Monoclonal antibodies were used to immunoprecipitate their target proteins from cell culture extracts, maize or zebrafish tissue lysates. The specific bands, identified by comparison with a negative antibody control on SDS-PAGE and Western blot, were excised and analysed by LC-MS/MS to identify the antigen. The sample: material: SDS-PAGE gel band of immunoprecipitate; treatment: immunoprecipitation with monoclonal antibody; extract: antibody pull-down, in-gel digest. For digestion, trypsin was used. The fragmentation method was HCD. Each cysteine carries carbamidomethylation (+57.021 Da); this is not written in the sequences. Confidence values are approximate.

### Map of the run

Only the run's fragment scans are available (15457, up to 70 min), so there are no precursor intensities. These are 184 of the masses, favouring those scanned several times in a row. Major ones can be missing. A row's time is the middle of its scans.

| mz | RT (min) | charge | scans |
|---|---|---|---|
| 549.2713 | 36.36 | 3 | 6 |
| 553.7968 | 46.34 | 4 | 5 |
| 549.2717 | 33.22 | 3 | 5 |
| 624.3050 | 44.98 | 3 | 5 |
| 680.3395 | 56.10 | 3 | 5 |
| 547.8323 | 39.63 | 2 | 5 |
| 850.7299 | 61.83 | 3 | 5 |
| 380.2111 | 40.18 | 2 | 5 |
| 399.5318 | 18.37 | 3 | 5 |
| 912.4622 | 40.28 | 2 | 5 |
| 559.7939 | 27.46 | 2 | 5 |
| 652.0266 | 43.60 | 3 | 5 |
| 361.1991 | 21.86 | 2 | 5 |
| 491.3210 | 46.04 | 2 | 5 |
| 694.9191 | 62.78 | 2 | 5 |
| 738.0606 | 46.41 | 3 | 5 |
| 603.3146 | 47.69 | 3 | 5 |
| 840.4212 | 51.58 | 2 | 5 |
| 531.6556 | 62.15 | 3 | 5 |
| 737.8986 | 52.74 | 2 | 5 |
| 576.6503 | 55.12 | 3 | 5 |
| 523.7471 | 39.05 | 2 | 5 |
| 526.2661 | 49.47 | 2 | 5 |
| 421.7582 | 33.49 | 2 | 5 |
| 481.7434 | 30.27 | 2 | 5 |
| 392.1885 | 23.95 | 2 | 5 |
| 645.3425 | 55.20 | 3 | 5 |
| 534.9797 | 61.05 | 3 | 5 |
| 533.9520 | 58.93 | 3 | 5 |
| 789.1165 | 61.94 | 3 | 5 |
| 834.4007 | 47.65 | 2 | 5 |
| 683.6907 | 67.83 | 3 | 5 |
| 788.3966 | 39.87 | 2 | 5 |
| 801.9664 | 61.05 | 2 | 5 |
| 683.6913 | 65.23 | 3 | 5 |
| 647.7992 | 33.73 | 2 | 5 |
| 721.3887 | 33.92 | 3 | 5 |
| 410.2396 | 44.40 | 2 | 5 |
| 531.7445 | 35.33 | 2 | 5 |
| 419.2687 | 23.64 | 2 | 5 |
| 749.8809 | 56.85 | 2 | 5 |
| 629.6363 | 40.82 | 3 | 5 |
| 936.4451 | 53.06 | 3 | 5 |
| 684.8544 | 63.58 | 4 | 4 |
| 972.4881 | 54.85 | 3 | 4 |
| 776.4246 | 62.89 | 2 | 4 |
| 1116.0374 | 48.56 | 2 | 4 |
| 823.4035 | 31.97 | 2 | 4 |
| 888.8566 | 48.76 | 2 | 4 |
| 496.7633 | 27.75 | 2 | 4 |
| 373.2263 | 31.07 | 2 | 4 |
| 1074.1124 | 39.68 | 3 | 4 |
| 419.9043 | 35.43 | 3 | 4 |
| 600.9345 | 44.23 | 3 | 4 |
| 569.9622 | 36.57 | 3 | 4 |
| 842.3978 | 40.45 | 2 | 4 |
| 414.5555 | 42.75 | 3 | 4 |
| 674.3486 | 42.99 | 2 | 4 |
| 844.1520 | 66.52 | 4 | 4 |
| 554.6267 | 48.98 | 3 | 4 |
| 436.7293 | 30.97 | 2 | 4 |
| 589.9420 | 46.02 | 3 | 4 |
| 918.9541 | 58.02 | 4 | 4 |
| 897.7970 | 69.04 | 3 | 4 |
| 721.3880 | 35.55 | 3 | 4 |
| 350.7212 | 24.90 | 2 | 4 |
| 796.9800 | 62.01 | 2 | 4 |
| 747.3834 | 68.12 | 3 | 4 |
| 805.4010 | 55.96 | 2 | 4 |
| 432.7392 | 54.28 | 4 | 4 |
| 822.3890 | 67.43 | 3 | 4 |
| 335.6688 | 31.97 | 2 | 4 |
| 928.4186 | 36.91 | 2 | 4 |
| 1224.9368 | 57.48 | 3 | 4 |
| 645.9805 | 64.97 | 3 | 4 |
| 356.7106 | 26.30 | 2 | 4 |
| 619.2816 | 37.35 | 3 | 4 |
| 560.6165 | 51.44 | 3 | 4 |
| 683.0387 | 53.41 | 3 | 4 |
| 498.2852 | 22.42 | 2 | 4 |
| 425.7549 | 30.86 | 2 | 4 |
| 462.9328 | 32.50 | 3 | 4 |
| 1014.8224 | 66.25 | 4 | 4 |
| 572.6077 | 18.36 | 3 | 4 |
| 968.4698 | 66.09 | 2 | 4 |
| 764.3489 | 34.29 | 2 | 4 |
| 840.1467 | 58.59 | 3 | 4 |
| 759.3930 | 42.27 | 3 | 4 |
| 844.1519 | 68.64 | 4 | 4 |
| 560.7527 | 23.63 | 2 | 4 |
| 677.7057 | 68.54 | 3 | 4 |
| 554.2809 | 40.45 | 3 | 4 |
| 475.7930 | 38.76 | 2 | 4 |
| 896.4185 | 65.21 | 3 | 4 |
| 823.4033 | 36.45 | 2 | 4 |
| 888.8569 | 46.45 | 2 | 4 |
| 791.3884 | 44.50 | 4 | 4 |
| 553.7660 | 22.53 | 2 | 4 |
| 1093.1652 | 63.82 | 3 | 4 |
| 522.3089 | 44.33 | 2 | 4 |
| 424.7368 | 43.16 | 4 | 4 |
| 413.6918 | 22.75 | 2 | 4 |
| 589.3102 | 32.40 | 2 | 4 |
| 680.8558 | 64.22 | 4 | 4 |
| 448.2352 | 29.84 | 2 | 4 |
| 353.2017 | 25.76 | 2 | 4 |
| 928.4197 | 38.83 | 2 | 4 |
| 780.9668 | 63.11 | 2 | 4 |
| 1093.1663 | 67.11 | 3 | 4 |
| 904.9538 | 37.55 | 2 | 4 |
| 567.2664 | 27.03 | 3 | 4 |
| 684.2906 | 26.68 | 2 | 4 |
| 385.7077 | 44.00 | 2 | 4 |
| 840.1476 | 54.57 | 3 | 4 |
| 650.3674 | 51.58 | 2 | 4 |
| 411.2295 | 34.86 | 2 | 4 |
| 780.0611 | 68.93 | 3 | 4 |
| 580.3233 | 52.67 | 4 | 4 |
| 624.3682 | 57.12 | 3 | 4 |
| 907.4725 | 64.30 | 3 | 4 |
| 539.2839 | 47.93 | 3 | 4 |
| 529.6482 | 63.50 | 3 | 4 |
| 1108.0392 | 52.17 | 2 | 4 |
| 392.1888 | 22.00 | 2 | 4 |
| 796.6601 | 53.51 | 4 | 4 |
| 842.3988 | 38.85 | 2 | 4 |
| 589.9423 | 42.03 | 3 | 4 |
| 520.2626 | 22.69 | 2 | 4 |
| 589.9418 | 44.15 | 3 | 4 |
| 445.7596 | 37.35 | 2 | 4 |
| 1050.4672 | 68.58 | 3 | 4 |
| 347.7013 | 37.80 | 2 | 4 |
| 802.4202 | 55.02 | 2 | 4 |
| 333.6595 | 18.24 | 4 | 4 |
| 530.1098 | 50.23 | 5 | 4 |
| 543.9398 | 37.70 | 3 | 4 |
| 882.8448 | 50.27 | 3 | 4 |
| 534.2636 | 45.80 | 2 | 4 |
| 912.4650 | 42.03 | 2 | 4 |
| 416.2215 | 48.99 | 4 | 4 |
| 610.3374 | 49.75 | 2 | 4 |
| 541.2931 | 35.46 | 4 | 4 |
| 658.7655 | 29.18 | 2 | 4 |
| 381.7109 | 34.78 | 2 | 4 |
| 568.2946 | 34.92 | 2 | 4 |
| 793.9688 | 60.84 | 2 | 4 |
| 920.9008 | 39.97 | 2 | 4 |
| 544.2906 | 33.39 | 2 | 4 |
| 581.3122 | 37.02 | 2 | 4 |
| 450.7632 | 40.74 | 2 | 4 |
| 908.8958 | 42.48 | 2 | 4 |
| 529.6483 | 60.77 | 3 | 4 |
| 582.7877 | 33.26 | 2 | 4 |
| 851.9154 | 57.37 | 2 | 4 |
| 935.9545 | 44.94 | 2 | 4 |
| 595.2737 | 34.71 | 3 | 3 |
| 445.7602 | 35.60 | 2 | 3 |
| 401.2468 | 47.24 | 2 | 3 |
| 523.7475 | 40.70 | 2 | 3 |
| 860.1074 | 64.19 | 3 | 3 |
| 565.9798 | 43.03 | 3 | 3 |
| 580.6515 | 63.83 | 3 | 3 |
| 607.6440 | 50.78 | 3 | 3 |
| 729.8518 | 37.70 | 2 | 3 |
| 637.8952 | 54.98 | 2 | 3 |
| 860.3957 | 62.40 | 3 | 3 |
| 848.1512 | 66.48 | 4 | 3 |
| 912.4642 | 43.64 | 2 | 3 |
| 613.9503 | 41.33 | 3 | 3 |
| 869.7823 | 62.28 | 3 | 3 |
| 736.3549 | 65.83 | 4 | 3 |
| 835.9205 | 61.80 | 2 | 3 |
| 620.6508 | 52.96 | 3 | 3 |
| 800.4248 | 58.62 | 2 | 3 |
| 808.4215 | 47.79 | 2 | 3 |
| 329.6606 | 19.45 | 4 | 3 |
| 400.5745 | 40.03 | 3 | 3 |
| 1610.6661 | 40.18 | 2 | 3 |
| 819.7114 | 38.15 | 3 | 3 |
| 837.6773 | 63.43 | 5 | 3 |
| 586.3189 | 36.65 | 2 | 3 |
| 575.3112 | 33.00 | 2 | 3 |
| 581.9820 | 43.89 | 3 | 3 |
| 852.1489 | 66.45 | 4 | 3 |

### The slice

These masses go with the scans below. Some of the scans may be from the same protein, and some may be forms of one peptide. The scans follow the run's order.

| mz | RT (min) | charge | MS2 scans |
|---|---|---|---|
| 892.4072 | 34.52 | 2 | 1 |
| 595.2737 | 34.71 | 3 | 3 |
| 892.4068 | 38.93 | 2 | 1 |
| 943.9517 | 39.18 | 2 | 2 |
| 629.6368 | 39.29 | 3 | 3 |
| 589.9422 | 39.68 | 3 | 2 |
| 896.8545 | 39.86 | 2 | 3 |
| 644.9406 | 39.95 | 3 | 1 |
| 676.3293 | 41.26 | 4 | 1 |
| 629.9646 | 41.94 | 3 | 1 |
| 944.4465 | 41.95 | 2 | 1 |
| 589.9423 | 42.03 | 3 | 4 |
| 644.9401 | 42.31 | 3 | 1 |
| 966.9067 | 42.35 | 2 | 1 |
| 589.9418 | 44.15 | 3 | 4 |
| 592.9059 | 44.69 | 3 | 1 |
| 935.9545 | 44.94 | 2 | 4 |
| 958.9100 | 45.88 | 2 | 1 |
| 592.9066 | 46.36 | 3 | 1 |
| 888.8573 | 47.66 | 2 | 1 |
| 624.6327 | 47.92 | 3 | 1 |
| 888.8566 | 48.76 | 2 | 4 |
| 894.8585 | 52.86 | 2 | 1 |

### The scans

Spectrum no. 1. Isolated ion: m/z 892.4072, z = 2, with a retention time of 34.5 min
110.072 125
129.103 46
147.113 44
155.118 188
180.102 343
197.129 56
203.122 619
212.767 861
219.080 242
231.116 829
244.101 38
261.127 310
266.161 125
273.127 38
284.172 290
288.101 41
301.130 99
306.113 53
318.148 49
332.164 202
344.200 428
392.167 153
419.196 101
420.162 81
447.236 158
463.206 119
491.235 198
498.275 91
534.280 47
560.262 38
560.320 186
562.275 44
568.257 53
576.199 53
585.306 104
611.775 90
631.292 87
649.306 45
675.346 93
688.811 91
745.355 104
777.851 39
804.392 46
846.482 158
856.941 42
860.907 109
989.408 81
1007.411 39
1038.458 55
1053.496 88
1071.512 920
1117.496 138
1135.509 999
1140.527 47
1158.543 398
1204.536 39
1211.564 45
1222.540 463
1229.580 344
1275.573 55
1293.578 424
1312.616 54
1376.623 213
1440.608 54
Ions assigned: y9 = 1135.509, y9-CH4SO = 1071.512, b2 = 231.116, a2 = 203.122, y10 = 1222.540, b3 = 344.200, y11 = 1293.578, y10-CH4SO = 1158.543, y11-CH4SO = 1229.580, int LM(ox) = 261.127, y2 = 284.172, int M(ox)A = 219.080, y12-CH4SO = 1376.623, int LM(ox)A = 332.164, b4 = 491.235, y4 = 560.320, y3 = 447.236, int MLM(ox) = 392.167, y9-H2O = 1117.496, Imm-H = 110.072, y2-H2O = 266.161, int MLM(ox)A = 463.206, b6-CH4SO = 585.306, int LM(ox)AS = 419.196, int YH = 301.130, y5 = 675.346, b5-CH4SO = 498.275, y10^2+ = 611.775, b6-H2O = 631.292, y11-H2O = 1275.573, y8 = 1038.458, y12 = 1440.608, int M(ox)AS = 306.113, int PSM(ox)ED = 576.199, y9^2+ = 568.257, a5 = 534.280, y1-H2O = 129.103, y6 = 804.392, b6 = 649.306, y1 = 147.113, b5 = 562.275, int M(ox)AS-H2O = 288.101, y10-H2O = 1204.536
ID: VMLM(ox)ASPSM(ox)EDLYHK
Confidence: 0.99

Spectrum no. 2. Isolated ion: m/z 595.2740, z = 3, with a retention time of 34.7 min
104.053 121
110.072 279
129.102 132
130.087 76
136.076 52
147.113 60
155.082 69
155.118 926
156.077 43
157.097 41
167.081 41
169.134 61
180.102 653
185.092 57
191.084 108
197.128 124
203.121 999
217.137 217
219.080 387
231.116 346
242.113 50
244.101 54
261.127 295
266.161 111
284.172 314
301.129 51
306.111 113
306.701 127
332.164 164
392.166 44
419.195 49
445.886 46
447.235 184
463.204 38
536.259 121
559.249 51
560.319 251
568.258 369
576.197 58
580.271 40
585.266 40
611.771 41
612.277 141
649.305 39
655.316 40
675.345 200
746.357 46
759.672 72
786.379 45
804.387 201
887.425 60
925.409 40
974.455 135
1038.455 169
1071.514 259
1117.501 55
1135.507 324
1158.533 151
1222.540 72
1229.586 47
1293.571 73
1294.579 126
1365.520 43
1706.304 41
The same neutral mass as scan 1, at another charge and at about the same time. Shared peaks include scan 1's y5, y6, y8, y9, y9^2+, y10, y10^2+ and y11.
Ions assigned: a2 = 203.121, int M(ox)A = 219.080, y9^2+ = 568.258, b2 = 231.116, y9 = 1135.507, y2 = 284.172, int LM(ox) = 261.127, Imm-H = 110.072, y9-CH4SO = 1071.514, y4 = 560.319, y6 = 804.387, y5 = 675.345, y3 = 447.235, y8 = 1038.455, int LM(ox)A = 332.164, y8-CH4SO = 974.455, y1-H2O = 129.102, Imm-M = 104.053, y9-CH4SO^2+ = 536.259, int M(ox)AS = 306.111, y2-H2O = 266.161, int M(ox)A-CO = 191.084, y1-NH3 = 130.087, y11 = 1293.571, y10 = 1222.540, y7-CH4SO = 887.425, y1 = 147.113, int PSM(ox)ED = 576.197, int SP = 185.092, y9-H2O = 1117.501, Imm-Y = 136.076, int YH = 301.129, y9-H2O^2+ = 559.249, int LM(ox)AS = 419.195, y11-CH4SO = 1229.586, b7 = 746.357, y6-H2O = 786.379, int MLM(ox) = 392.166, int SP-CO = 157.097, y10^2+ = 611.771, int SP-H2O = 167.081, b6 = 649.305, int MLM(ox)A = 463.204
ID: VMLM(ox)ASPSM(ox)EDLYHK
Confidence: 0.98

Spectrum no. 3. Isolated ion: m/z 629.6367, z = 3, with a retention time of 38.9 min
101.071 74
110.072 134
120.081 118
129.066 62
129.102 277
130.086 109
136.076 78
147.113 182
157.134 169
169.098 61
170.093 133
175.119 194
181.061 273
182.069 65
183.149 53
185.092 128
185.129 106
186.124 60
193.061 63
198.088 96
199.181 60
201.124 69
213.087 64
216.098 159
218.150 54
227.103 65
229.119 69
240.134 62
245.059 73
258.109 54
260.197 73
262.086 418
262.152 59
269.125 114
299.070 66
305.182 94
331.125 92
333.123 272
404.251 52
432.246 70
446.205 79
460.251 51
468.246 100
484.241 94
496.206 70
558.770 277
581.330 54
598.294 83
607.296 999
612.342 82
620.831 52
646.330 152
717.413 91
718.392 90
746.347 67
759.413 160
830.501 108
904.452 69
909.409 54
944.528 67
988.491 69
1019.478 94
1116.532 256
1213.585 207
Ions assigned: y11^2+ = 607.296, b2 = 262.086, y1-H2O = 129.102, y10^2+ = 558.770, b3 = 333.123, y10 = 1116.532, y11 = 1213.585, y1 = 147.113, int AI-CO = 157.134, Imm-H = 110.072, int DP-CO = 185.092, b3-CH4SO = 269.125, y1-NH3 = 130.086, int AI = 185.129, y4 = 468.246, b2-CH4SO = 198.088, y3 = 305.182, y9 = 1019.478, y6 = 718.392, y11-H2O^2+ = 598.294, b4 = 446.205, Imm-Y = 136.076, b2-NH3 = 245.059, int PPDAD = 496.206, int LD = 229.119, y8 = 904.452, y2-NH3 = 201.124, int DP = 213.087, y5 = 581.330, y2 = 218.150
ID: NM(ox)AILDPPDADHLYSAK
Confidence: 0.99

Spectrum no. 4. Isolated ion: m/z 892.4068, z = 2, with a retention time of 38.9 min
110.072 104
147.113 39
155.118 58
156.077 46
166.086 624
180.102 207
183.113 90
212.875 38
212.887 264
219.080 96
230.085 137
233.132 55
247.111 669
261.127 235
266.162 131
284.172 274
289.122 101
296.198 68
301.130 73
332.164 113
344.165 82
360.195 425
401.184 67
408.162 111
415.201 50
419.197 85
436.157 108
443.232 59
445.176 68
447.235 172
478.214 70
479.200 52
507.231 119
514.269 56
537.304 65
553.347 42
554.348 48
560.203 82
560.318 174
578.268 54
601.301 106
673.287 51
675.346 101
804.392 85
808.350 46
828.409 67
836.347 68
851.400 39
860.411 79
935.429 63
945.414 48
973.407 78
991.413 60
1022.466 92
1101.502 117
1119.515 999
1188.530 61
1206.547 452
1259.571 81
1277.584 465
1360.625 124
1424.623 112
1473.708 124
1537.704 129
The same precursor as scan 1, but 4 min later. A modification may sit on another residue here, which would move the fragments between the two sites. Recurring here: scan 1's y1, y2, y3, y4, y5 and y6.
Ions assigned: y9 = 1119.515, b2 = 247.111, y11 = 1277.584, y10 = 1206.547, b3 = 360.195, y2 = 284.172, int M(ox)L = 261.127, y4 = 560.318, y3 = 447.235, y2-H2O = 266.162, y13 = 1537.704, y12-CH4SO = 1360.625, y13-CH4SO = 1473.708, b4 = 507.231, y9-H2O = 1101.502, int LM(ox)A = 332.164, y12 = 1424.623, int M(ox)LM(ox) = 408.162, b6-CH4SO = 601.301, Imm-H = 110.072, y5 = 675.346, int M(ox)A = 219.080, y8 = 1022.466, b2-CH4SO = 183.113, int LM(ox)AS = 419.197, y6 = 804.392, int PSMED = 560.203, y11-H2O = 1259.571, p-CH4SO^2+ = 860.411, int YH = 301.130, int PSME = 445.176, b3-CH4SO = 296.198, y7 = 935.429, y10-H2O = 1188.530, b4-CH4SO = 443.232, b5-CH4SO = 514.269, int M(ox)L-CO = 233.132, b5 = 578.268, int M(ox)LM(ox)A = 479.200, int PSMEDL = 673.287, y1 = 147.113
ID: VM(ox)LM(ox)ASPSMEDLYHK
Confidence: 0.99

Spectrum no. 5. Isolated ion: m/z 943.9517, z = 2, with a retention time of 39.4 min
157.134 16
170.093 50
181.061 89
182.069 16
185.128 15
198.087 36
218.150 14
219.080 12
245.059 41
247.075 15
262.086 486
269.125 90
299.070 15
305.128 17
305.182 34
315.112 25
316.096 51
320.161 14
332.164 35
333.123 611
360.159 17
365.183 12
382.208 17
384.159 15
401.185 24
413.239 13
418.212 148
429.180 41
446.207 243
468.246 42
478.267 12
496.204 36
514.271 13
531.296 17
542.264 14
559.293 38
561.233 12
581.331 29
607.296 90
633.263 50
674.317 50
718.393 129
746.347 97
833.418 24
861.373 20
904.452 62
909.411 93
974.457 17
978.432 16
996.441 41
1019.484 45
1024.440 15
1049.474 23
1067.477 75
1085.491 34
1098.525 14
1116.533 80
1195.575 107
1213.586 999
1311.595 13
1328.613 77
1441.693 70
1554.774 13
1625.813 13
The same neutral mass as scan 3, in a different charge state and at about the same time. Recurring here: that scan's y4, y5, y6, y8, y9, y10, y11 and y11^2+.
Ions assigned: y11 = 1213.586, b3 = 333.123, b2 = 262.086, b4 = 446.207, a4 = 418.212, y6 = 718.393, y11-H2O = 1195.575, b3-CH4SO = 269.125, y11^2+ = 607.296, y10 = 1116.533, y12 = 1328.613, y13 = 1441.693, y8 = 904.452, b3-NH3 = 316.096, int PPDADH = 633.263, b6 = 674.317, y9 = 1019.484, y4 = 468.246, b4-NH3 = 429.180, b2-NH3 = 245.059, b5 = 559.293, b2-CH4SO = 198.087, int PPDAD = 496.204, int M(ox)AI = 332.164, y3 = 305.182, y5 = 581.331, b3-H2O = 315.112, y7 = 833.418, a5 = 531.296, a3 = 305.128, b4-CH4SO = 382.208, int AI-CO = 157.134, int AI = 185.128, y2 = 218.150, y10-H2O = 1098.525, b5-NH3 = 542.264, y15 = 1625.813, y12-NH3 = 1311.595, y14 = 1554.774, int AILD = 413.239, int M(ox)A = 219.080
ID: NM(ox)AILDPPDADHLYSAK
Confidence: 0.99

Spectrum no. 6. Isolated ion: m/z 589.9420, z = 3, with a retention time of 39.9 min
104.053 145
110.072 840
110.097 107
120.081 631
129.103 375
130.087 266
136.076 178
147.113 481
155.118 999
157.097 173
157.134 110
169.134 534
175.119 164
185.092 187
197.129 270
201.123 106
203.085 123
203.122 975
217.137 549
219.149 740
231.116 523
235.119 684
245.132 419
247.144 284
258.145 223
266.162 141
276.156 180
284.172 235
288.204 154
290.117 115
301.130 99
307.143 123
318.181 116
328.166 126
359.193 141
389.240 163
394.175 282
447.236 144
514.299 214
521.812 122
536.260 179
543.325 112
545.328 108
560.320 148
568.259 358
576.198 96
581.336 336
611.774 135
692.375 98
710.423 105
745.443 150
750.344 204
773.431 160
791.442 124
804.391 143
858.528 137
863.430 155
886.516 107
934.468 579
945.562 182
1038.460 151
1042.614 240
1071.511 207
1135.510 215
Relative to scan 4, the neutral mass is about 15.99 Da lighter. Shared peaks include that scan's y1, y2, y3, y4 and y6. Moved by the same mass: scan 4's b2 to 231.116.
Ions assigned: a2 = 203.122, Imm-H = 110.072, b2 = 231.116, y1 = 147.113, y1-H2O = 129.103, y9^2+ = 568.259, y1-NH3 = 130.087, y2 = 284.172, y9 = 1135.510, y9-CH4SO = 1071.511, y9-CH4SO^2+ = 536.260, Imm-Y = 136.076, y8 = 1038.460, y4 = 560.320, Imm-M = 104.053, y3 = 447.236, y6 = 804.391, y2-H2O = 266.162, y10^2+ = 611.774, int MAS = 290.117, int PSM(ox)ED = 576.198
ID: VMLMASPSM(ox)EDLYHK
Confidence: 0.99
Likely also present: FVALENISCK [z=2] - b2 = 247.144, y2 = 307.143, b3 = 318.181, y3 = 394.175, y6 = 750.344, y7 = 863.430, y8 = 934.468

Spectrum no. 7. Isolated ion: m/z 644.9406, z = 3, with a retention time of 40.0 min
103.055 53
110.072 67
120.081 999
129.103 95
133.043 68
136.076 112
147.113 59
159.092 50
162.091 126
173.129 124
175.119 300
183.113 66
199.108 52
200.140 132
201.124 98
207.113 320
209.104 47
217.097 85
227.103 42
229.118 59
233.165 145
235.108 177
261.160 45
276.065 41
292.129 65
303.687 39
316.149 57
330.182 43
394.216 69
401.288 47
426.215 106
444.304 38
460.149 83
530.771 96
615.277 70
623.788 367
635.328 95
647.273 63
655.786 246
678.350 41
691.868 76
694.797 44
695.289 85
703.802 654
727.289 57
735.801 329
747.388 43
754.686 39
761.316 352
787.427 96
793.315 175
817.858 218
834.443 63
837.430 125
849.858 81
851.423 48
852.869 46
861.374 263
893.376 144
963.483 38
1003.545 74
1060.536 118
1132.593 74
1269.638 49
Ions assigned: Imm-F = 120.081, y11-CH4SO^2+ = 703.802, y10-CH4SO^2+ = 623.788, y12-CH4SO^2+ = 761.316, y11^2+ = 735.801, a2 = 207.113, y1 = 175.119, y14-CH4SO^2+ = 861.374, y10^2+ = 655.786, y13-CH4SO^2+ = 817.858, b2 = 235.108, y12^2+ = 793.315, y14^2+ = 893.376, y6^2+ = 426.215, y6-CH4SO = 787.427, b2-H2O = 217.097, int DCPS = 460.149, y13^2+ = 849.858, y6-CH4SO^2+ = 394.216, Imm-C(cam) = 133.043, y10-NH3^2+ = 647.273, int SLD = 316.149, y11-NH3^2+ = 727.289, y6 = 851.423, b3-H2O = 330.182, y3 = 444.304
ID: FSLDCPSCDMM(ox)ELRR
Confidence: 0.50
Runners-up: FSLDCPSCDM(ox)MELRR (prob. 0.45)
These differ only in where the modification sits.

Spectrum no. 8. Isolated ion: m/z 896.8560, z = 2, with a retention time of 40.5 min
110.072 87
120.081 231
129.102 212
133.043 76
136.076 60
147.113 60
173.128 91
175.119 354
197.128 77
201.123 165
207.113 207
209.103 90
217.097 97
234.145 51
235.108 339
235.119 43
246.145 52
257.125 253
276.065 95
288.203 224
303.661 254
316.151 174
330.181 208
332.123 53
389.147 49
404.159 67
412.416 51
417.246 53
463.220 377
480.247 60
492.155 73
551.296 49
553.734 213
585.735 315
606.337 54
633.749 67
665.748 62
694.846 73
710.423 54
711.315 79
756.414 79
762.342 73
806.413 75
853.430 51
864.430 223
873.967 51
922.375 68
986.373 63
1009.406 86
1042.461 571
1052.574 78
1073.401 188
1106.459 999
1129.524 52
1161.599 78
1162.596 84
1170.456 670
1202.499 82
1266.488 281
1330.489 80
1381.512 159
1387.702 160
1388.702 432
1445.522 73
Ions assigned: y9-CH4SO = 1106.459, y9 = 1170.456, b4 = 463.220, y1 = 175.119, b2 = 235.108, y9^2+ = 585.735, y10-CH4SO = 1266.488, Imm-F = 120.081, y2 = 288.203, y9-CH4SO^2+ = 553.734, b3-H2O = 330.181, a2 = 207.113, y8 = 1073.401, int SLD = 316.151, y11-CH4SO = 1381.512, b2-H2O = 217.097, y8-CH4SO = 1009.406, y10 = 1330.489, y5 = 711.315, Imm-C(cam) = 133.043, y6-CH4SO = 762.342, y11 = 1445.522, y7-CH4SO = 922.375, y10-CH4SO^2+ = 633.749, y7 = 986.373, y10^2+ = 665.748, y3 = 417.246, int LDC = 389.147
ID: FSLDCPSCDM(ox)M(ox)ELR
Confidence: 0.99

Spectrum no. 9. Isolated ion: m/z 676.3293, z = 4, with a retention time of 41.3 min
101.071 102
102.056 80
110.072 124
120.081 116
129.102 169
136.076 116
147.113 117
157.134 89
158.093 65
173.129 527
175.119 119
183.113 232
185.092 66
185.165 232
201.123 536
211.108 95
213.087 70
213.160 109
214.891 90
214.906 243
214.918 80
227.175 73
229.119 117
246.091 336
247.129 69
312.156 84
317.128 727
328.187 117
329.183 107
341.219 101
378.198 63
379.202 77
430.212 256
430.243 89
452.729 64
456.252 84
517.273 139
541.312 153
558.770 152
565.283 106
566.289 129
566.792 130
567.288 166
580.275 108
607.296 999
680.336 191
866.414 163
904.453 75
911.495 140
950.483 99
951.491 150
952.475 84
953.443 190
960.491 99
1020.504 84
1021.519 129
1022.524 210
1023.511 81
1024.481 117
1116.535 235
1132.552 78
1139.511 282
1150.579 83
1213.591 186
Ions assigned: y11^2+ = 607.296, a2 = 201.123, y10 = 1116.535, y11 = 1213.591, y1-H2O = 129.102, y10^2+ = 558.770, Imm-H = 110.072, y1 = 147.113, b2 = 229.119, Imm-Y = 136.076, b2-H2O = 211.108, a1 = 102.056, y8 = 904.453, y8^2+ = 452.729
ID: EVESLEKNM(ox)AILDPPDADHLYSAK via the M+1 peak
Confidence: 0.40
Runners-up: EVESLEKN(deam)M(ox)AILDPPDADHLYSAK (prob. 0.15)
The extra dalton could be deamidation or an isotope peak.

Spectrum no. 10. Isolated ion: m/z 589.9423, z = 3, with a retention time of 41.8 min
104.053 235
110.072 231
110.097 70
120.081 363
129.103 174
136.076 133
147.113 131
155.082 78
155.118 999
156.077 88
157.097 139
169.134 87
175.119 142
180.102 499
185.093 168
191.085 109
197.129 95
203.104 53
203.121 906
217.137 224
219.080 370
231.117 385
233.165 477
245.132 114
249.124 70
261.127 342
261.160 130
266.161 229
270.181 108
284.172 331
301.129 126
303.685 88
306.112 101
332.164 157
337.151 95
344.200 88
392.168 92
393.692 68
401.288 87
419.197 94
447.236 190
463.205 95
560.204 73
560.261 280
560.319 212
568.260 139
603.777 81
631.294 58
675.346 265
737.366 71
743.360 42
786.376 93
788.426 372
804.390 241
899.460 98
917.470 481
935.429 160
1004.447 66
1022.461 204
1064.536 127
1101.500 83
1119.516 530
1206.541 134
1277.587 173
The same precursor as scan 6, but 2 min later. A modification may sit on another residue here, which would move the fragments between the two sites. The peaks in common include scan 6's b2, y1, y2, y3, y4 and y6.
Ions assigned: a2 = 203.121, y9 = 1119.516, b2 = 231.117, int M(ox)A = 219.080, int LM(ox) = 261.127, y2 = 284.172, y9^2+ = 560.261, y5 = 675.346, y6 = 804.390, Imm-M = 104.053, Imm-H = 110.072, y2-H2O = 266.161, int ML-CO = 217.137, y4 = 560.319, y8 = 1022.461, y3 = 447.236, y1-H2O = 129.103, y11 = 1277.587, int SP = 185.093, y7 = 935.429, int LM(ox)A = 332.164, int SP-CO = 157.097, y10 = 1206.541, Imm-Y = 136.076, y1 = 147.113, int YH = 301.129, int ML = 245.132, int M(ox)A-CO = 191.085, int M(ox)AS = 306.112, int MLM(ox)A = 463.205, int LM(ox)AS = 419.197, y6-H2O = 786.376, int MLM(ox) = 392.168, b3 = 344.200, y9-H2O = 1101.500, y10^2+ = 603.777, int PSMED = 560.204, y6-H2O^2+ = 393.692, y8-H2O = 1004.447, b6-H2O = 631.294
ID: VMLM(ox)ASPSMEDLYHK
Confidence: 0.99

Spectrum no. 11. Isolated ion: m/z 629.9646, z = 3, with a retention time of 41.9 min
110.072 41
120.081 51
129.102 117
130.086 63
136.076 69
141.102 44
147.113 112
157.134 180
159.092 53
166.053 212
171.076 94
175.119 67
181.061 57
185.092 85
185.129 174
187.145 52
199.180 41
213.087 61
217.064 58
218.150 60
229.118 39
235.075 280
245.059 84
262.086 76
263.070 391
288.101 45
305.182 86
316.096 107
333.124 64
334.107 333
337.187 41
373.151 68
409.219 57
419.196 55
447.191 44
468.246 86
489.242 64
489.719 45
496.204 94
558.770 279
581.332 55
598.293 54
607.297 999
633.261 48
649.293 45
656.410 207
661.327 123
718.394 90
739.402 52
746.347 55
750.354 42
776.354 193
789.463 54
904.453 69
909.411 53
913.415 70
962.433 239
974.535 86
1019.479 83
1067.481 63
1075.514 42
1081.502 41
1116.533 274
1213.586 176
Compared with scan 5, this peptide measures about 0.98 Da heavier. Recurring here: that scan's y4, y5, y6, y8, y9, y10, y11 and y11^2+. Moved by the same mass: scan 5's b2 to 263.070, b3 to 334.107, b4 to 447.191.
Ions assigned: y11^2+ = 607.297, b2 = 263.070, b3 = 334.107, a2 = 235.075, y10^2+ = 558.770, y10 = 1116.533, int AI-CO = 157.134, y11 = 1213.586, int AI = 185.129, y1-H2O = 129.102, y1 = 147.113, b3-H2O = 316.096, int PPDAD = 496.204, y6 = 718.394, y3 = 305.182, y4 = 468.246, int DP-CO = 185.092, b2-H2O = 245.059, y9 = 1019.479, y8 = 904.453, Imm-Y = 136.076, y1-NH3 = 130.086, int DP = 213.087, y2 = 218.150, a4 = 419.196, y5 = 581.332, y11-H2O^2+ = 598.293, int PPDADH = 633.261, int PDADHL = 649.293, b4 = 447.191, Imm-H = 110.072, int LD = 229.118
ID: N(deam)M(ox)AILDPPDADHLYSAK
Confidence: 0.98

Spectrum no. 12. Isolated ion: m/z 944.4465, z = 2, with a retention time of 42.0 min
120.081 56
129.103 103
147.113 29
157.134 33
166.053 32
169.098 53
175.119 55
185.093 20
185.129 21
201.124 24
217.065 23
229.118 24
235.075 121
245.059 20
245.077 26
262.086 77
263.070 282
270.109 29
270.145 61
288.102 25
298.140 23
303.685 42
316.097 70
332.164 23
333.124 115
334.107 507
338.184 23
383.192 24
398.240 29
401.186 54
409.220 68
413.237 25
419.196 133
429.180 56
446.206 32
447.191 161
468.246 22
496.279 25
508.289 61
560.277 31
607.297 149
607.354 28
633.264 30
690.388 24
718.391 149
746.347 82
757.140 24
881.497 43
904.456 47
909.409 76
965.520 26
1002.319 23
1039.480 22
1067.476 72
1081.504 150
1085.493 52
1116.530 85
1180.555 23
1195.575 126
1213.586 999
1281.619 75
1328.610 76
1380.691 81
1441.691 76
Same neutral mass as scan 11, in a different charge state and at about the same time. Recurring here: that scan's b4, y1, y4, y6, y8, y10, y11 and y11^2+.
Ions assigned: y11 = 1213.586, b3 = 334.107, b2 = 263.070, b4 = 447.191, y6 = 718.391, y11^2+ = 607.297, a4 = 419.196, y11-H2O = 1195.575, a2 = 235.075, y1-H2O = 129.103, y10 = 1116.530, y12 = 1328.610, y13 = 1441.691, b3-H2O = 316.097, b4-H2O = 429.180, y8 = 904.456, int AI-CO = 157.134, b5 = 560.277, int PPDADH = 633.264, y1 = 147.113, b3-CH4SO = 270.109, int AILD = 413.237, b5-CH4SO = 496.279, int LD = 229.118, b4-CH4SO = 383.192, y2-NH3 = 201.124, int M(ox)AI = 332.164, y4 = 468.246, int AI = 185.129, b2-H2O = 245.059
ID: N(deam)M(ox)AILDPPDADHLYSAK
Confidence: 0.98

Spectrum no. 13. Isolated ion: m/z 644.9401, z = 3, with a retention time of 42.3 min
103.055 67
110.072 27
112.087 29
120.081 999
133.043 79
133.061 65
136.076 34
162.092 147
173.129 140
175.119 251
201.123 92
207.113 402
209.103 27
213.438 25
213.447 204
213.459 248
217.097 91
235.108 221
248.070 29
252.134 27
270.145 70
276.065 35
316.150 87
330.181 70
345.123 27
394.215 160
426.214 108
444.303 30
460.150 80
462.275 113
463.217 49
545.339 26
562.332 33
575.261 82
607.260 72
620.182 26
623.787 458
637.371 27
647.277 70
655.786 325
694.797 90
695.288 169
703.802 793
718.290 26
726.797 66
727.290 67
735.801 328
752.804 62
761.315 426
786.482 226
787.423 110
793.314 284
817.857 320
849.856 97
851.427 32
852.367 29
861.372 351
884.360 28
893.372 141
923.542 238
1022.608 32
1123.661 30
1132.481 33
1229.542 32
Ions assigned: Imm-F = 120.081, y11-CH4SO^2+ = 703.802, y10-CH4SO^2+ = 623.787, y12-CH4SO^2+ = 761.315, a2 = 207.113, y14-CH4SO^2+ = 861.372, y11^2+ = 735.801, y10^2+ = 655.786, y13-CH4SO^2+ = 817.857, y12^2+ = 793.314, y1 = 175.119, b2 = 235.108, y6-CH4SO^2+ = 394.215, y14^2+ = 893.372, int SL-CO = 173.129, y6-CH4SO = 787.423, y6^2+ = 426.214, y13^2+ = 849.856, int SL = 201.123, b2-H2O = 217.097, int SLD = 316.150, y9-CH4SO^2+ = 575.261, int DCPS = 460.150, Imm-C(cam) = 133.043, y9^2+ = 607.260, b3-H2O = 330.181, y10-NH3^2+ = 647.277, y11-NH3^2+ = 727.290, y11-H2O^2+ = 726.797, b4 = 463.217, int DC = 276.065, y6 = 851.427, y3 = 444.303, Imm-R-NH3 = 112.087, int SC = 248.070, y14-H2O^2+ = 884.360, int CPS = 345.123
ID: FSLDCPSCDMM(ox)ELRR
Confidence: 0.50
Runners-up: FSLDCPSCDM(ox)MELRR (prob. 0.50)
These differ only in where the modification sits.

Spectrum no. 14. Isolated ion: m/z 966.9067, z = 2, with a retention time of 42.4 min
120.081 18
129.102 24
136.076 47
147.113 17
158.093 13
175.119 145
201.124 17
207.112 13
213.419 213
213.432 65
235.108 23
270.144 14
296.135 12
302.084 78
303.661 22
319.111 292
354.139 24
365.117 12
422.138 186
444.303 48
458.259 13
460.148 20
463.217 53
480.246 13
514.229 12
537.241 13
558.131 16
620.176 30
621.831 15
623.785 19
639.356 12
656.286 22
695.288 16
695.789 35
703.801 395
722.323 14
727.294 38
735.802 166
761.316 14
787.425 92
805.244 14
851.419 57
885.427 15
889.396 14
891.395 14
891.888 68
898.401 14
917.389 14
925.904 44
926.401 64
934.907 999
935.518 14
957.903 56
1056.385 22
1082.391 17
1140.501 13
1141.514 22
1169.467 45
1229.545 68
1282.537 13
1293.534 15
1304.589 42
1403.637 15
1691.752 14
Against scan 8, this peptide measures about 140.10 Da heavier. The peaks in common include that scan's b2, b4 and y1. Shifted by that mass, divided by the ion's charge: scan 8's y5 to 851.419 (y6 here), y10^2+ to 735.802 (y11^2+ here).
Ions assigned: p-CH4SO^2+ = 934.907, y11-CH4SO^2+ = 703.801, y11^2+ = 735.802, y1 = 175.119, y6-CH4SO = 787.425, y6 = 851.419, p-H2O^2+ = 957.903, b4 = 463.217, y3 = 444.303, y11-NH3^2+ = 727.294, b2 = 235.108, Imm-F = 120.081, b9 = 1082.391, y10-NH3 = 1293.534, y1-NH3 = 158.093, a2 = 207.112
ID: FSLDCPSCDM(ox)MELRR
Confidence: 0.50
Runners-up: FSLDCPSCDMM(ox)ELRR (prob. 0.40)
These differ only in where the modification sits.

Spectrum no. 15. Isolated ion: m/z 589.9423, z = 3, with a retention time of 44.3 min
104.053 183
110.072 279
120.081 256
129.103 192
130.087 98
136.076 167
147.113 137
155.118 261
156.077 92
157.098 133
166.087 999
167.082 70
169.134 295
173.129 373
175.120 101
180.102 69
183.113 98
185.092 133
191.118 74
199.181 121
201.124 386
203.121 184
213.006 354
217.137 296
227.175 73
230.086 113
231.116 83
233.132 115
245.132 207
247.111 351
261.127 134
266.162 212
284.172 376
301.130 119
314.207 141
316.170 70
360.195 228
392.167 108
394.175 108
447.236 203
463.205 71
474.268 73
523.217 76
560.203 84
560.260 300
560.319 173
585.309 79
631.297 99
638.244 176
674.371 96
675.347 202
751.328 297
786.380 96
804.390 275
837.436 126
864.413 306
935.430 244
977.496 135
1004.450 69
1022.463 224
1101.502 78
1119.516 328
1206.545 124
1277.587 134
The same precursor as scan 10, but 2 min later. A modification may sit on another residue here, which would move the fragments between the two sites. Shared peaks include that scan's y5, y6, y7, y8, y9, y9^2+, y10 and y11.
Ions assigned: y2 = 284.172, b2 = 247.111, y9 = 1119.516, y9^2+ = 560.260, Imm-H = 110.072, y6 = 804.390, y7 = 935.430, b3 = 360.195, y8 = 1022.463, y2-H2O = 266.162, y3 = 447.236, y5 = 675.347, y1-H2O = 129.103, Imm-M = 104.053, y4 = 560.319, Imm-Y = 136.076, y1 = 147.113, y11 = 1277.587, y10 = 1206.545, int M(ox)LM = 392.167, b6-H2O = 631.297, b2-CH4SO = 183.113, y1-NH3 = 130.087, y6-H2O = 786.380, int PSMED = 560.203, b6-CH4SO = 585.309, y9-H2O = 1101.502, int M(ox)LMA = 463.205, int LMA = 316.170, y8-H2O = 1004.450
ID: VM(ox)LMASPSMEDLYHK
Confidence: 0.99

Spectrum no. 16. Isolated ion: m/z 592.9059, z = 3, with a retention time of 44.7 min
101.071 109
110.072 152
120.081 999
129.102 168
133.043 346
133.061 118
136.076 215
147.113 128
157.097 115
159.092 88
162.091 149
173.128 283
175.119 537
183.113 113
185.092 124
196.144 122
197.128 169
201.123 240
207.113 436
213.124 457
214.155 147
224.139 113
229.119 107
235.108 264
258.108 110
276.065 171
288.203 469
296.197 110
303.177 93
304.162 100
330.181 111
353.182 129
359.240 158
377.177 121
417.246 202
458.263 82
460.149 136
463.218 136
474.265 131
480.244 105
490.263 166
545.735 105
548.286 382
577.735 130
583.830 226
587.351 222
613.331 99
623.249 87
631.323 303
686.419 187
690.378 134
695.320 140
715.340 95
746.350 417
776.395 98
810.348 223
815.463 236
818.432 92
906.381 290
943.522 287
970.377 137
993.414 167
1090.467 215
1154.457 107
Compared with scan 8, this peptide measures about 16.00 Da lighter. The peaks in common include that scan's b2, b4, y1, y2 and y3. Moved by the same mass, divided by the ion's charge: scan 8's y5 to 695.320, y7 to 970.377, y9 to 1154.457, y9^2+ to 577.735.
Ions assigned: Imm-F = 120.081, y1 = 175.119, y2 = 288.203, a2 = 207.113, y6-CH4SO = 746.350, y4 = 548.286, Imm-C(cam) = 133.043, y5-CH4SO = 631.323, y7-CH4SO = 906.381, b2 = 235.108, y6 = 810.348, y9-CH4SO = 1090.467, y3 = 417.246, y8-CH4SO = 993.414, y5 = 695.320, y7 = 970.377, b4 = 463.218, int DCPS = 460.149, y9^2+ = 577.735, b3-H2O = 330.181, y9 = 1154.457, y9-CH4SO^2+ = 545.735, b5 = 623.249
ID: FSLDCPSCDM(ox)MELR
Confidence: 0.98

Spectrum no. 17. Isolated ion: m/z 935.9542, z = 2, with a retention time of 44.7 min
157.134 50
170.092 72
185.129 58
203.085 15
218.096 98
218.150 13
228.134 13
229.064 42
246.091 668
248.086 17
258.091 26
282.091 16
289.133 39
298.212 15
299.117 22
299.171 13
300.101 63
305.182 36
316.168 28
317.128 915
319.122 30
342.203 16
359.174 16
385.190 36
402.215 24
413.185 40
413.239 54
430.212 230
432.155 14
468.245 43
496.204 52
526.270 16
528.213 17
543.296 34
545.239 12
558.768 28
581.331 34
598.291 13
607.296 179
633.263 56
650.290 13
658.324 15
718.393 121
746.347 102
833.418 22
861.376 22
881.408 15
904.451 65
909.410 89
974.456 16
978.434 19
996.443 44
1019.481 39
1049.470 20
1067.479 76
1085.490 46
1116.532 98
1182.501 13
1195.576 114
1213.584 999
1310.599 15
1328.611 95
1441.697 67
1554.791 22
Compared with scan 3, this peptide measures about 15.99 Da lighter. Shared peaks include scan 3's y5, y6, y8, y9, y10, y10^2+, y11 and y11^2+. Shifted by that mass: that scan's b2 to 246.091, b3 to 317.128, b4 to 430.212.
Ions assigned: y11 = 1213.584, b3 = 317.128, b2 = 246.091, b4 = 430.212, y11^2+ = 607.296, y6 = 718.393, y11-H2O = 1195.576, y10 = 1116.532, a2 = 218.096, y12 = 1328.611, y13 = 1441.697, y8 = 904.451, b3-NH3 = 300.101, int AI = 185.129, int PPDADH = 633.263, int AILD = 413.239, int PPDAD = 496.204, int AI-CO = 157.134, y4 = 468.245, b2-NH3 = 229.064, b4-NH3 = 413.185, a3 = 289.133, y9 = 1019.481, y3 = 305.182, y5 = 581.331, b5 = 543.296, int MAI = 316.168, y10^2+ = 558.768, a4 = 402.215, y7 = 833.418, b3-H2O = 299.117, y14 = 1554.791, b5-NH3 = 526.270, int ILD = 342.203, b6 = 658.324, int AIL = 298.212, y12-H2O = 1310.599, int MA = 203.085, y2 = 218.150, y11-H2O^2+ = 598.291
ID: NMAILDPPDADHLYSAK
Confidence: 0.99

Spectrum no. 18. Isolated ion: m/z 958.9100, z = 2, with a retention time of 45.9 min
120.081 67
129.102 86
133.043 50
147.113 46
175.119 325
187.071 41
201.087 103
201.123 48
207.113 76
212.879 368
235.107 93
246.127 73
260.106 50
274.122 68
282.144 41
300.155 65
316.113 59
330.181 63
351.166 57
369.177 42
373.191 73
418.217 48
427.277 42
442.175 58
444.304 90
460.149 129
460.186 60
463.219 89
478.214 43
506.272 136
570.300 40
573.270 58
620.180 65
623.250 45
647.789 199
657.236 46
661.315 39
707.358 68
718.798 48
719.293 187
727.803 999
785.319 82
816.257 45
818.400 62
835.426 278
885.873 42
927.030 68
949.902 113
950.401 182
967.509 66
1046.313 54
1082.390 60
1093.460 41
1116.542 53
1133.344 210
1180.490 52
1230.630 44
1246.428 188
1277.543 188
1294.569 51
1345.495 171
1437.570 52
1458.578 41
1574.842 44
Compared with scan 8, the neutral mass is about 124.11 Da heavier. Shared peaks include scan 8's b2, b4 and y1. Shifted by that mass, divided by the ion's charge: that scan's y5 to 835.426 (y6 here), y9 to 1294.569 (y10 here), y9^2+ to 647.789 (y10^2+ here), y10^2+ to 727.803 (y11^2+ here).
Ions assigned: y11^2+ = 727.803, y1 = 175.119, y6 = 835.426, y10^2+ = 647.789, y10-NH3 = 1277.543, y11-NH3^2+ = 719.293, p-NH3^2+ = 950.401, int DCPS = 460.149, p-H2O^2+ = 949.902, b2 = 235.107, y3 = 444.304, b4 = 463.219, y12^2+ = 785.319, a2 = 207.113, Imm-F = 120.081, b3-H2O = 330.181, y6-NH3 = 818.400, b9 = 1082.390, y11-NH3 = 1437.570, y9-NH3 = 1180.490, y10 = 1294.569, Imm-C(cam) = 133.043, int SL = 201.123, y11-H2O^2+ = 718.798, b5 = 623.250, y3-NH3 = 427.277, y8-NH3 = 1093.460
ID: FSLDCPSCDMMELRR
Confidence: 0.99

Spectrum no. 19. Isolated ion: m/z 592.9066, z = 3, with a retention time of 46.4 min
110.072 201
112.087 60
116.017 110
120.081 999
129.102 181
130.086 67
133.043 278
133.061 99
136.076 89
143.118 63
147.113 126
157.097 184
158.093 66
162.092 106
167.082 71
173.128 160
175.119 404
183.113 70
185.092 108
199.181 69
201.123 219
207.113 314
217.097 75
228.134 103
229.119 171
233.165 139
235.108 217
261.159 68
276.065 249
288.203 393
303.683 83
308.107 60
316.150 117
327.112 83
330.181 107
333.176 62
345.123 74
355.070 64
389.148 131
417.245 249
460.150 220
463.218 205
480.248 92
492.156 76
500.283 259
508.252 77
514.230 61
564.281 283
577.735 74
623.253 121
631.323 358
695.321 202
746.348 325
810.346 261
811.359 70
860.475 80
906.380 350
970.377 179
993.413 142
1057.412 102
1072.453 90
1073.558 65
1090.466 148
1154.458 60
Same precursor as scan 16, but 2 min later. A modification may sit on another residue here, which would move the fragments between the two sites. The peaks in common include that scan's y1, y2, y3, y5, y6, y7, y9 and y9^2+.
Ions assigned: Imm-F = 120.081, y1 = 175.119, y2 = 288.203, y5-CH4SO = 631.323, y7-CH4SO = 906.380, y6-CH4SO = 746.348, a2 = 207.113, y4 = 564.281, Imm-C(cam) = 133.043, y6 = 810.346, y4-CH4SO = 500.283, int DC = 276.065, y3 = 417.245, int DCPS = 460.150, int SL = 201.123, b2 = 235.108, b4 = 463.218, y5 = 695.321, int PS-CO = 157.097, y7 = 970.377, int LD = 229.119, int SL-CO = 173.128, y9-CH4SO = 1090.466, y8-CH4SO = 993.413, int LDC = 389.148, b5 = 623.253, int SLD = 316.150, int PS = 185.092, b3-H2O = 330.181, y8 = 1057.412, int CPS-H2O = 327.112, b2-H2O = 217.097, int CPS = 345.123, y9^2+ = 577.735, int PS-H2O = 167.082, int SL-H2O = 183.113, y1-NH3 = 158.093, Imm-R-NH3 = 112.087, y9 = 1154.458
ID: FSLDCPSCDMM(ox)ELR
Confidence: 0.95

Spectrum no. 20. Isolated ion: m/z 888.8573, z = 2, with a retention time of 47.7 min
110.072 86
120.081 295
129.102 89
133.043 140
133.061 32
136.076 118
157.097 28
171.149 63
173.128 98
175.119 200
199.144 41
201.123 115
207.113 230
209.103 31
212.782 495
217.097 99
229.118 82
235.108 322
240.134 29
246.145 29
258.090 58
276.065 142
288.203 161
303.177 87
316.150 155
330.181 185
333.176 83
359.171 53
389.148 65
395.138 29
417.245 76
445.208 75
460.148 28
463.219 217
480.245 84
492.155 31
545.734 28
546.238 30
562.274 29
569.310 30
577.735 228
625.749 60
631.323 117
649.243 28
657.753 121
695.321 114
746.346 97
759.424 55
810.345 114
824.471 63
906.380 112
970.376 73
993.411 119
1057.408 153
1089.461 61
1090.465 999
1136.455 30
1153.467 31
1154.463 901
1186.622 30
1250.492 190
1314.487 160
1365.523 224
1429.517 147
The same neutral mass as scan 19, in a different charge state. A modification may sit on another residue here, which would move the fragments between the two sites. Recurring here: that scan's y2, y3, y5, y6, y7, y8, y9 and y9^2+.
Ions assigned: y9-CH4SO = 1090.465, y9 = 1154.463, b2 = 235.108, Imm-F = 120.081, a2 = 207.113, y9^2+ = 577.735, y11-CH4SO = 1365.523, b4 = 463.219, y1 = 175.119, y10-CH4SO = 1250.492, b3-H2O = 330.181, y2 = 288.203, y10 = 1314.487, int SLD = 316.150, y8 = 1057.408, y11 = 1429.517, int DC = 276.065, Imm-C(cam) = 133.043, y10^2+ = 657.753, y8-CH4SO = 993.411, y5-CH4SO = 631.323, int SL = 201.123, y6 = 810.345, y5 = 695.321, y7-CH4SO = 906.380, b2-H2O = 217.097, int SL-CO = 173.128, y6-CH4SO = 746.346, int LD = 229.118, y3 = 417.245, b4-H2O = 445.208, y7 = 970.376, int LDC = 389.148, y10-CH4SO^2+ = 625.749, int CP = 258.090, y9-H2O = 1136.455, y9-CH4SO^2+ isotope = 546.238, int DCPS = 460.148, y10-NH3^2+ = 649.243, y9-CH4SO^2+ = 545.734
ID: FSLDCPSCDM(ox)MELR
Confidence: 0.55
Runners-up: FSLDCPSCDMM(ox)ELR (prob. 0.45)
These differ only in where the modification sits.

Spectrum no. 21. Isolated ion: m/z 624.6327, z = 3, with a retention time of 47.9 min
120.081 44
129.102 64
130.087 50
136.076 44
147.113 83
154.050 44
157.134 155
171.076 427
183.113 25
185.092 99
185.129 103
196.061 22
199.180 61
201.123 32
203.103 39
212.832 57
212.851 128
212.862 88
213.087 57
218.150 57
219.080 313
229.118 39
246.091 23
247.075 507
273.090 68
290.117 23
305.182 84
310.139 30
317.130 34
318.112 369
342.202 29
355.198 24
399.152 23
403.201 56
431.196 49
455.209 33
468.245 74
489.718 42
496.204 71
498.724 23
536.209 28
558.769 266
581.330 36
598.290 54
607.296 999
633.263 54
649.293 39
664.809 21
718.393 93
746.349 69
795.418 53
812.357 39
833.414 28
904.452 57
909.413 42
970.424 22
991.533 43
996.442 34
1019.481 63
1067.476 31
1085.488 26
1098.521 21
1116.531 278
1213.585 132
Compared with scan 17, the neutral mass is about 0.98 Da heavier. The peaks in common include scan 17's y6, y7, y8, y9, y10, y10^2+, y11 and y11^2+. Moved by the same mass: that scan's b2 to 247.075, b3 to 318.112, b4 to 431.196.
Ions assigned: y11^2+ = 607.296, b2 = 247.075, b3 = 318.112, a2 = 219.080, y10 = 1116.531, y10^2+ = 558.769, int AI-CO = 157.134, y11 = 1213.585, int AI = 185.129, int DP-CO = 185.092, y6 = 718.393, y3 = 305.182, y1 = 147.113, y4 = 468.245, int PPDAD = 496.204, y1-H2O = 129.102, y9 = 1019.481, y8 = 904.452, int DP = 213.087, y2 = 218.150, a4 = 403.201, y11-H2O^2+ = 598.290, int PPDADH = 633.263, y1-NH3 = 130.087, b4 = 431.196, Imm-Y = 136.076, int PDADHL = 649.293, int LD = 229.118, y5 = 581.330, y2-NH3 = 201.123, int DPP = 310.139, int ILD = 342.202, y7 = 833.414, int PDADH = 536.209, int PDAD = 399.152, a3 = 290.117, y12^2+ = 664.809, y10-H2O = 1098.521
ID: N(deam)MAILDPPDADHLYSAK
Confidence: 0.98

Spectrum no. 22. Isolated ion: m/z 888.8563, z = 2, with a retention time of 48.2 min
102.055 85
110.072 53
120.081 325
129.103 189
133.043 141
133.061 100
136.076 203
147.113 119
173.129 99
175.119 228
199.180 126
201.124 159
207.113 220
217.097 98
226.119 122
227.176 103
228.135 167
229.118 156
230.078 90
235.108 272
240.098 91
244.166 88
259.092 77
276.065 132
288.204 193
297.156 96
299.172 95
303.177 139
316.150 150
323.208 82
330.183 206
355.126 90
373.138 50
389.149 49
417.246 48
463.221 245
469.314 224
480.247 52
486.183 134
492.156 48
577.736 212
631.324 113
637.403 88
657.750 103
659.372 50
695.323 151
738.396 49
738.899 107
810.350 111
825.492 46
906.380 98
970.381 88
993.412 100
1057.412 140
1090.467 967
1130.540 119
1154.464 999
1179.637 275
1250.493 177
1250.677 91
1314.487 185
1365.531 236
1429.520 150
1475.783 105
Same neutral mass as scan 19, in a different charge state, but 2 min later. The peaks in common include that scan's y2, y3, y5, y6, y7, y8, y9 and y9^2+.
Ions assigned: y9 = 1154.464, y9-CH4SO = 1090.467, Imm-F = 120.081, b2 = 235.108, b4 = 463.221, y11-CH4SO = 1365.531, y1 = 175.119, a2 = 207.113, y9^2+ = 577.736, b3-H2O = 330.183, y2 = 288.204, y10 = 1314.487, y10-CH4SO = 1250.493, y5 = 695.323, int SLD = 316.150, y11 = 1429.520, Imm-C(cam) = 133.043, y8 = 1057.412, y5-CH4SO = 631.324, y6 = 810.350, y10^2+ = 657.750, y8-CH4SO = 993.412, y7-CH4SO = 906.380, b2-H2O = 217.097, y7 = 970.381, Imm-E = 102.055, int LDC = 389.149, y3 = 417.246
ID: FSLDCPSCDMM(ox)ELR
Confidence: 0.55
Runners-up: FSLDCPSCDM(ox)MELR (prob. 0.45)
These differ only in where the modification sits.

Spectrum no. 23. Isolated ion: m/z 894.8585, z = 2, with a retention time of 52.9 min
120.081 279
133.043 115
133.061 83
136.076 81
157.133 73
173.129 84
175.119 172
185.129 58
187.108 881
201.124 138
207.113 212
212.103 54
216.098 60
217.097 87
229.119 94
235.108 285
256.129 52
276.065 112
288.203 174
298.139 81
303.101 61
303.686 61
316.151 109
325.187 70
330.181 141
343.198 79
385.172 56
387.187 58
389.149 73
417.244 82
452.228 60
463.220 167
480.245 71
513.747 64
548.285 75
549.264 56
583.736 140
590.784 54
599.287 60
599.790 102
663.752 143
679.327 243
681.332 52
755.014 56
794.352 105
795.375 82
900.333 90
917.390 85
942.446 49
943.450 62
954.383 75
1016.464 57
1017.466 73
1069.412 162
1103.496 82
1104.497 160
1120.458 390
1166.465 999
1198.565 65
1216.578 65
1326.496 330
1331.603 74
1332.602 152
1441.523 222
Against scan 8, this peptide measures about 3.99 Da lighter. Shared peaks include that scan's b2, b4, y1, y2 and y3. Shifted by that mass, divided by the ion's charge: that scan's y8 to 1069.412, y9 to 1166.465, y9^2+ to 583.736, y10 to 1326.496, y10^2+ to 663.752.
Ions assigned: y9 = 1166.465, y10 = 1326.496, b2 = 235.108, Imm-F = 120.081, y5 = 679.327, y11 = 1441.523, a2 = 207.113, y2 = 288.203, y1 = 175.119, b4 = 463.220, y8 = 1069.412, y10^2+ = 663.752, b3-H2O = 330.181, y9^2+ = 583.736, int SL = 201.124, Imm-C(cam) = 133.043, int DC = 276.065, int SLD = 316.151, y6 = 794.352, int LD = 229.119, b2-H2O = 217.097, int SL-CO = 173.129, y3 = 417.244, int SLD-H2O = 298.139, y4 = 548.285, y7 = 954.383, int LDC = 389.149
ID: FSLDCPS(fo)CDMMELR
Confidence: 0.90

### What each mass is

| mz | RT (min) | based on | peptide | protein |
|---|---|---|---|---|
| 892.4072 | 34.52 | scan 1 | VMLM(ox)ASPSM(ox)EDLYHK | CCAR1 |
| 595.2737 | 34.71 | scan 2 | VMLM(ox)ASPSM(ox)EDLYHK | CCAR1 |
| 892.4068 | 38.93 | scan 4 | VM(ox)LM(ox)ASPSMEDLYHK | CCAR1 |
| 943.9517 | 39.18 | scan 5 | NM(ox)AILDPPDADHLYSAK | CCAR1 |
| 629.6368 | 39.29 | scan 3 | NM(ox)AILDPPDADHLYSAK | CCAR1 |
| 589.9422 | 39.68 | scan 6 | VMLMASPSM(ox)EDLYHK | CCAR1 |
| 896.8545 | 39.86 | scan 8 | FSLDCPSCDM(ox)M(ox)ELR | CCAR1 |
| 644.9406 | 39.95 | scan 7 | FSLDCPSCDMM(ox)ELRR (site uncertain) | CCAR1 |
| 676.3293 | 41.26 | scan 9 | EVESLEKNM(ox)AILDPPDADHLYSAK via the M+1 peak (only a guess) | CCAR1, if the peptide is right |
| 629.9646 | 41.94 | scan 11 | N(deam)M(ox)AILDPPDADHLYSAK | CCAR1 |
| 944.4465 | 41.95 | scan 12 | N(deam)M(ox)AILDPPDADHLYSAK | CCAR1 |
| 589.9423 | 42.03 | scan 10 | VMLM(ox)ASPSMEDLYHK | CCAR1 |
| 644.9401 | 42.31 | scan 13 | FSLDCPSCDMM(ox)ELRR (site uncertain) | CCAR1 |
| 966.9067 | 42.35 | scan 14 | FSLDCPSCDM(ox)MELRR (site uncertain) | CCAR1 |
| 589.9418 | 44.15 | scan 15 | VM(ox)LMASPSMEDLYHK | CCAR1 |
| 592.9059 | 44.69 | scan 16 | FSLDCPSCDM(ox)MELR | CCAR1 |
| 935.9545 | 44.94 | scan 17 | NMAILDPPDADHLYSAK | CCAR1 |
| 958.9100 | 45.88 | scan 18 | FSLDCPSCDMMELRR | CCAR1 |
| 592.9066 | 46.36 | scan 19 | FSLDCPSCDMM(ox)ELR | CCAR1 |
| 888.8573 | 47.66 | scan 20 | FSLDCPSCDM(ox)MELR (site uncertain) | CCAR1 |
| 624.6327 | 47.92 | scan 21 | N(deam)MAILDPPDADHLYSAK | CCAR1 |
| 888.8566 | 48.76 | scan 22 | FSLDCPSCDMM(ox)ELR (site uncertain) | CCAR1 |
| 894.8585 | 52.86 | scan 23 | FSLDCPS(fo)CDMMELR | CCAR1 |

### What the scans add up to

- Scans 1, 2, 3, 4, 5, 6, 7, 8, 10, 11, 12, 13, 14, 15, 16, 17, 18, 19, 20, 21, 22 and 23: 4 peptides of Cell division cycle and apoptosis regulator protein 1 (CCAR1, Q8IX12, Homo sapiens). These scans cover residues 369-383 and 432-463 of its 1150 residues. Scan 9 may belong here too.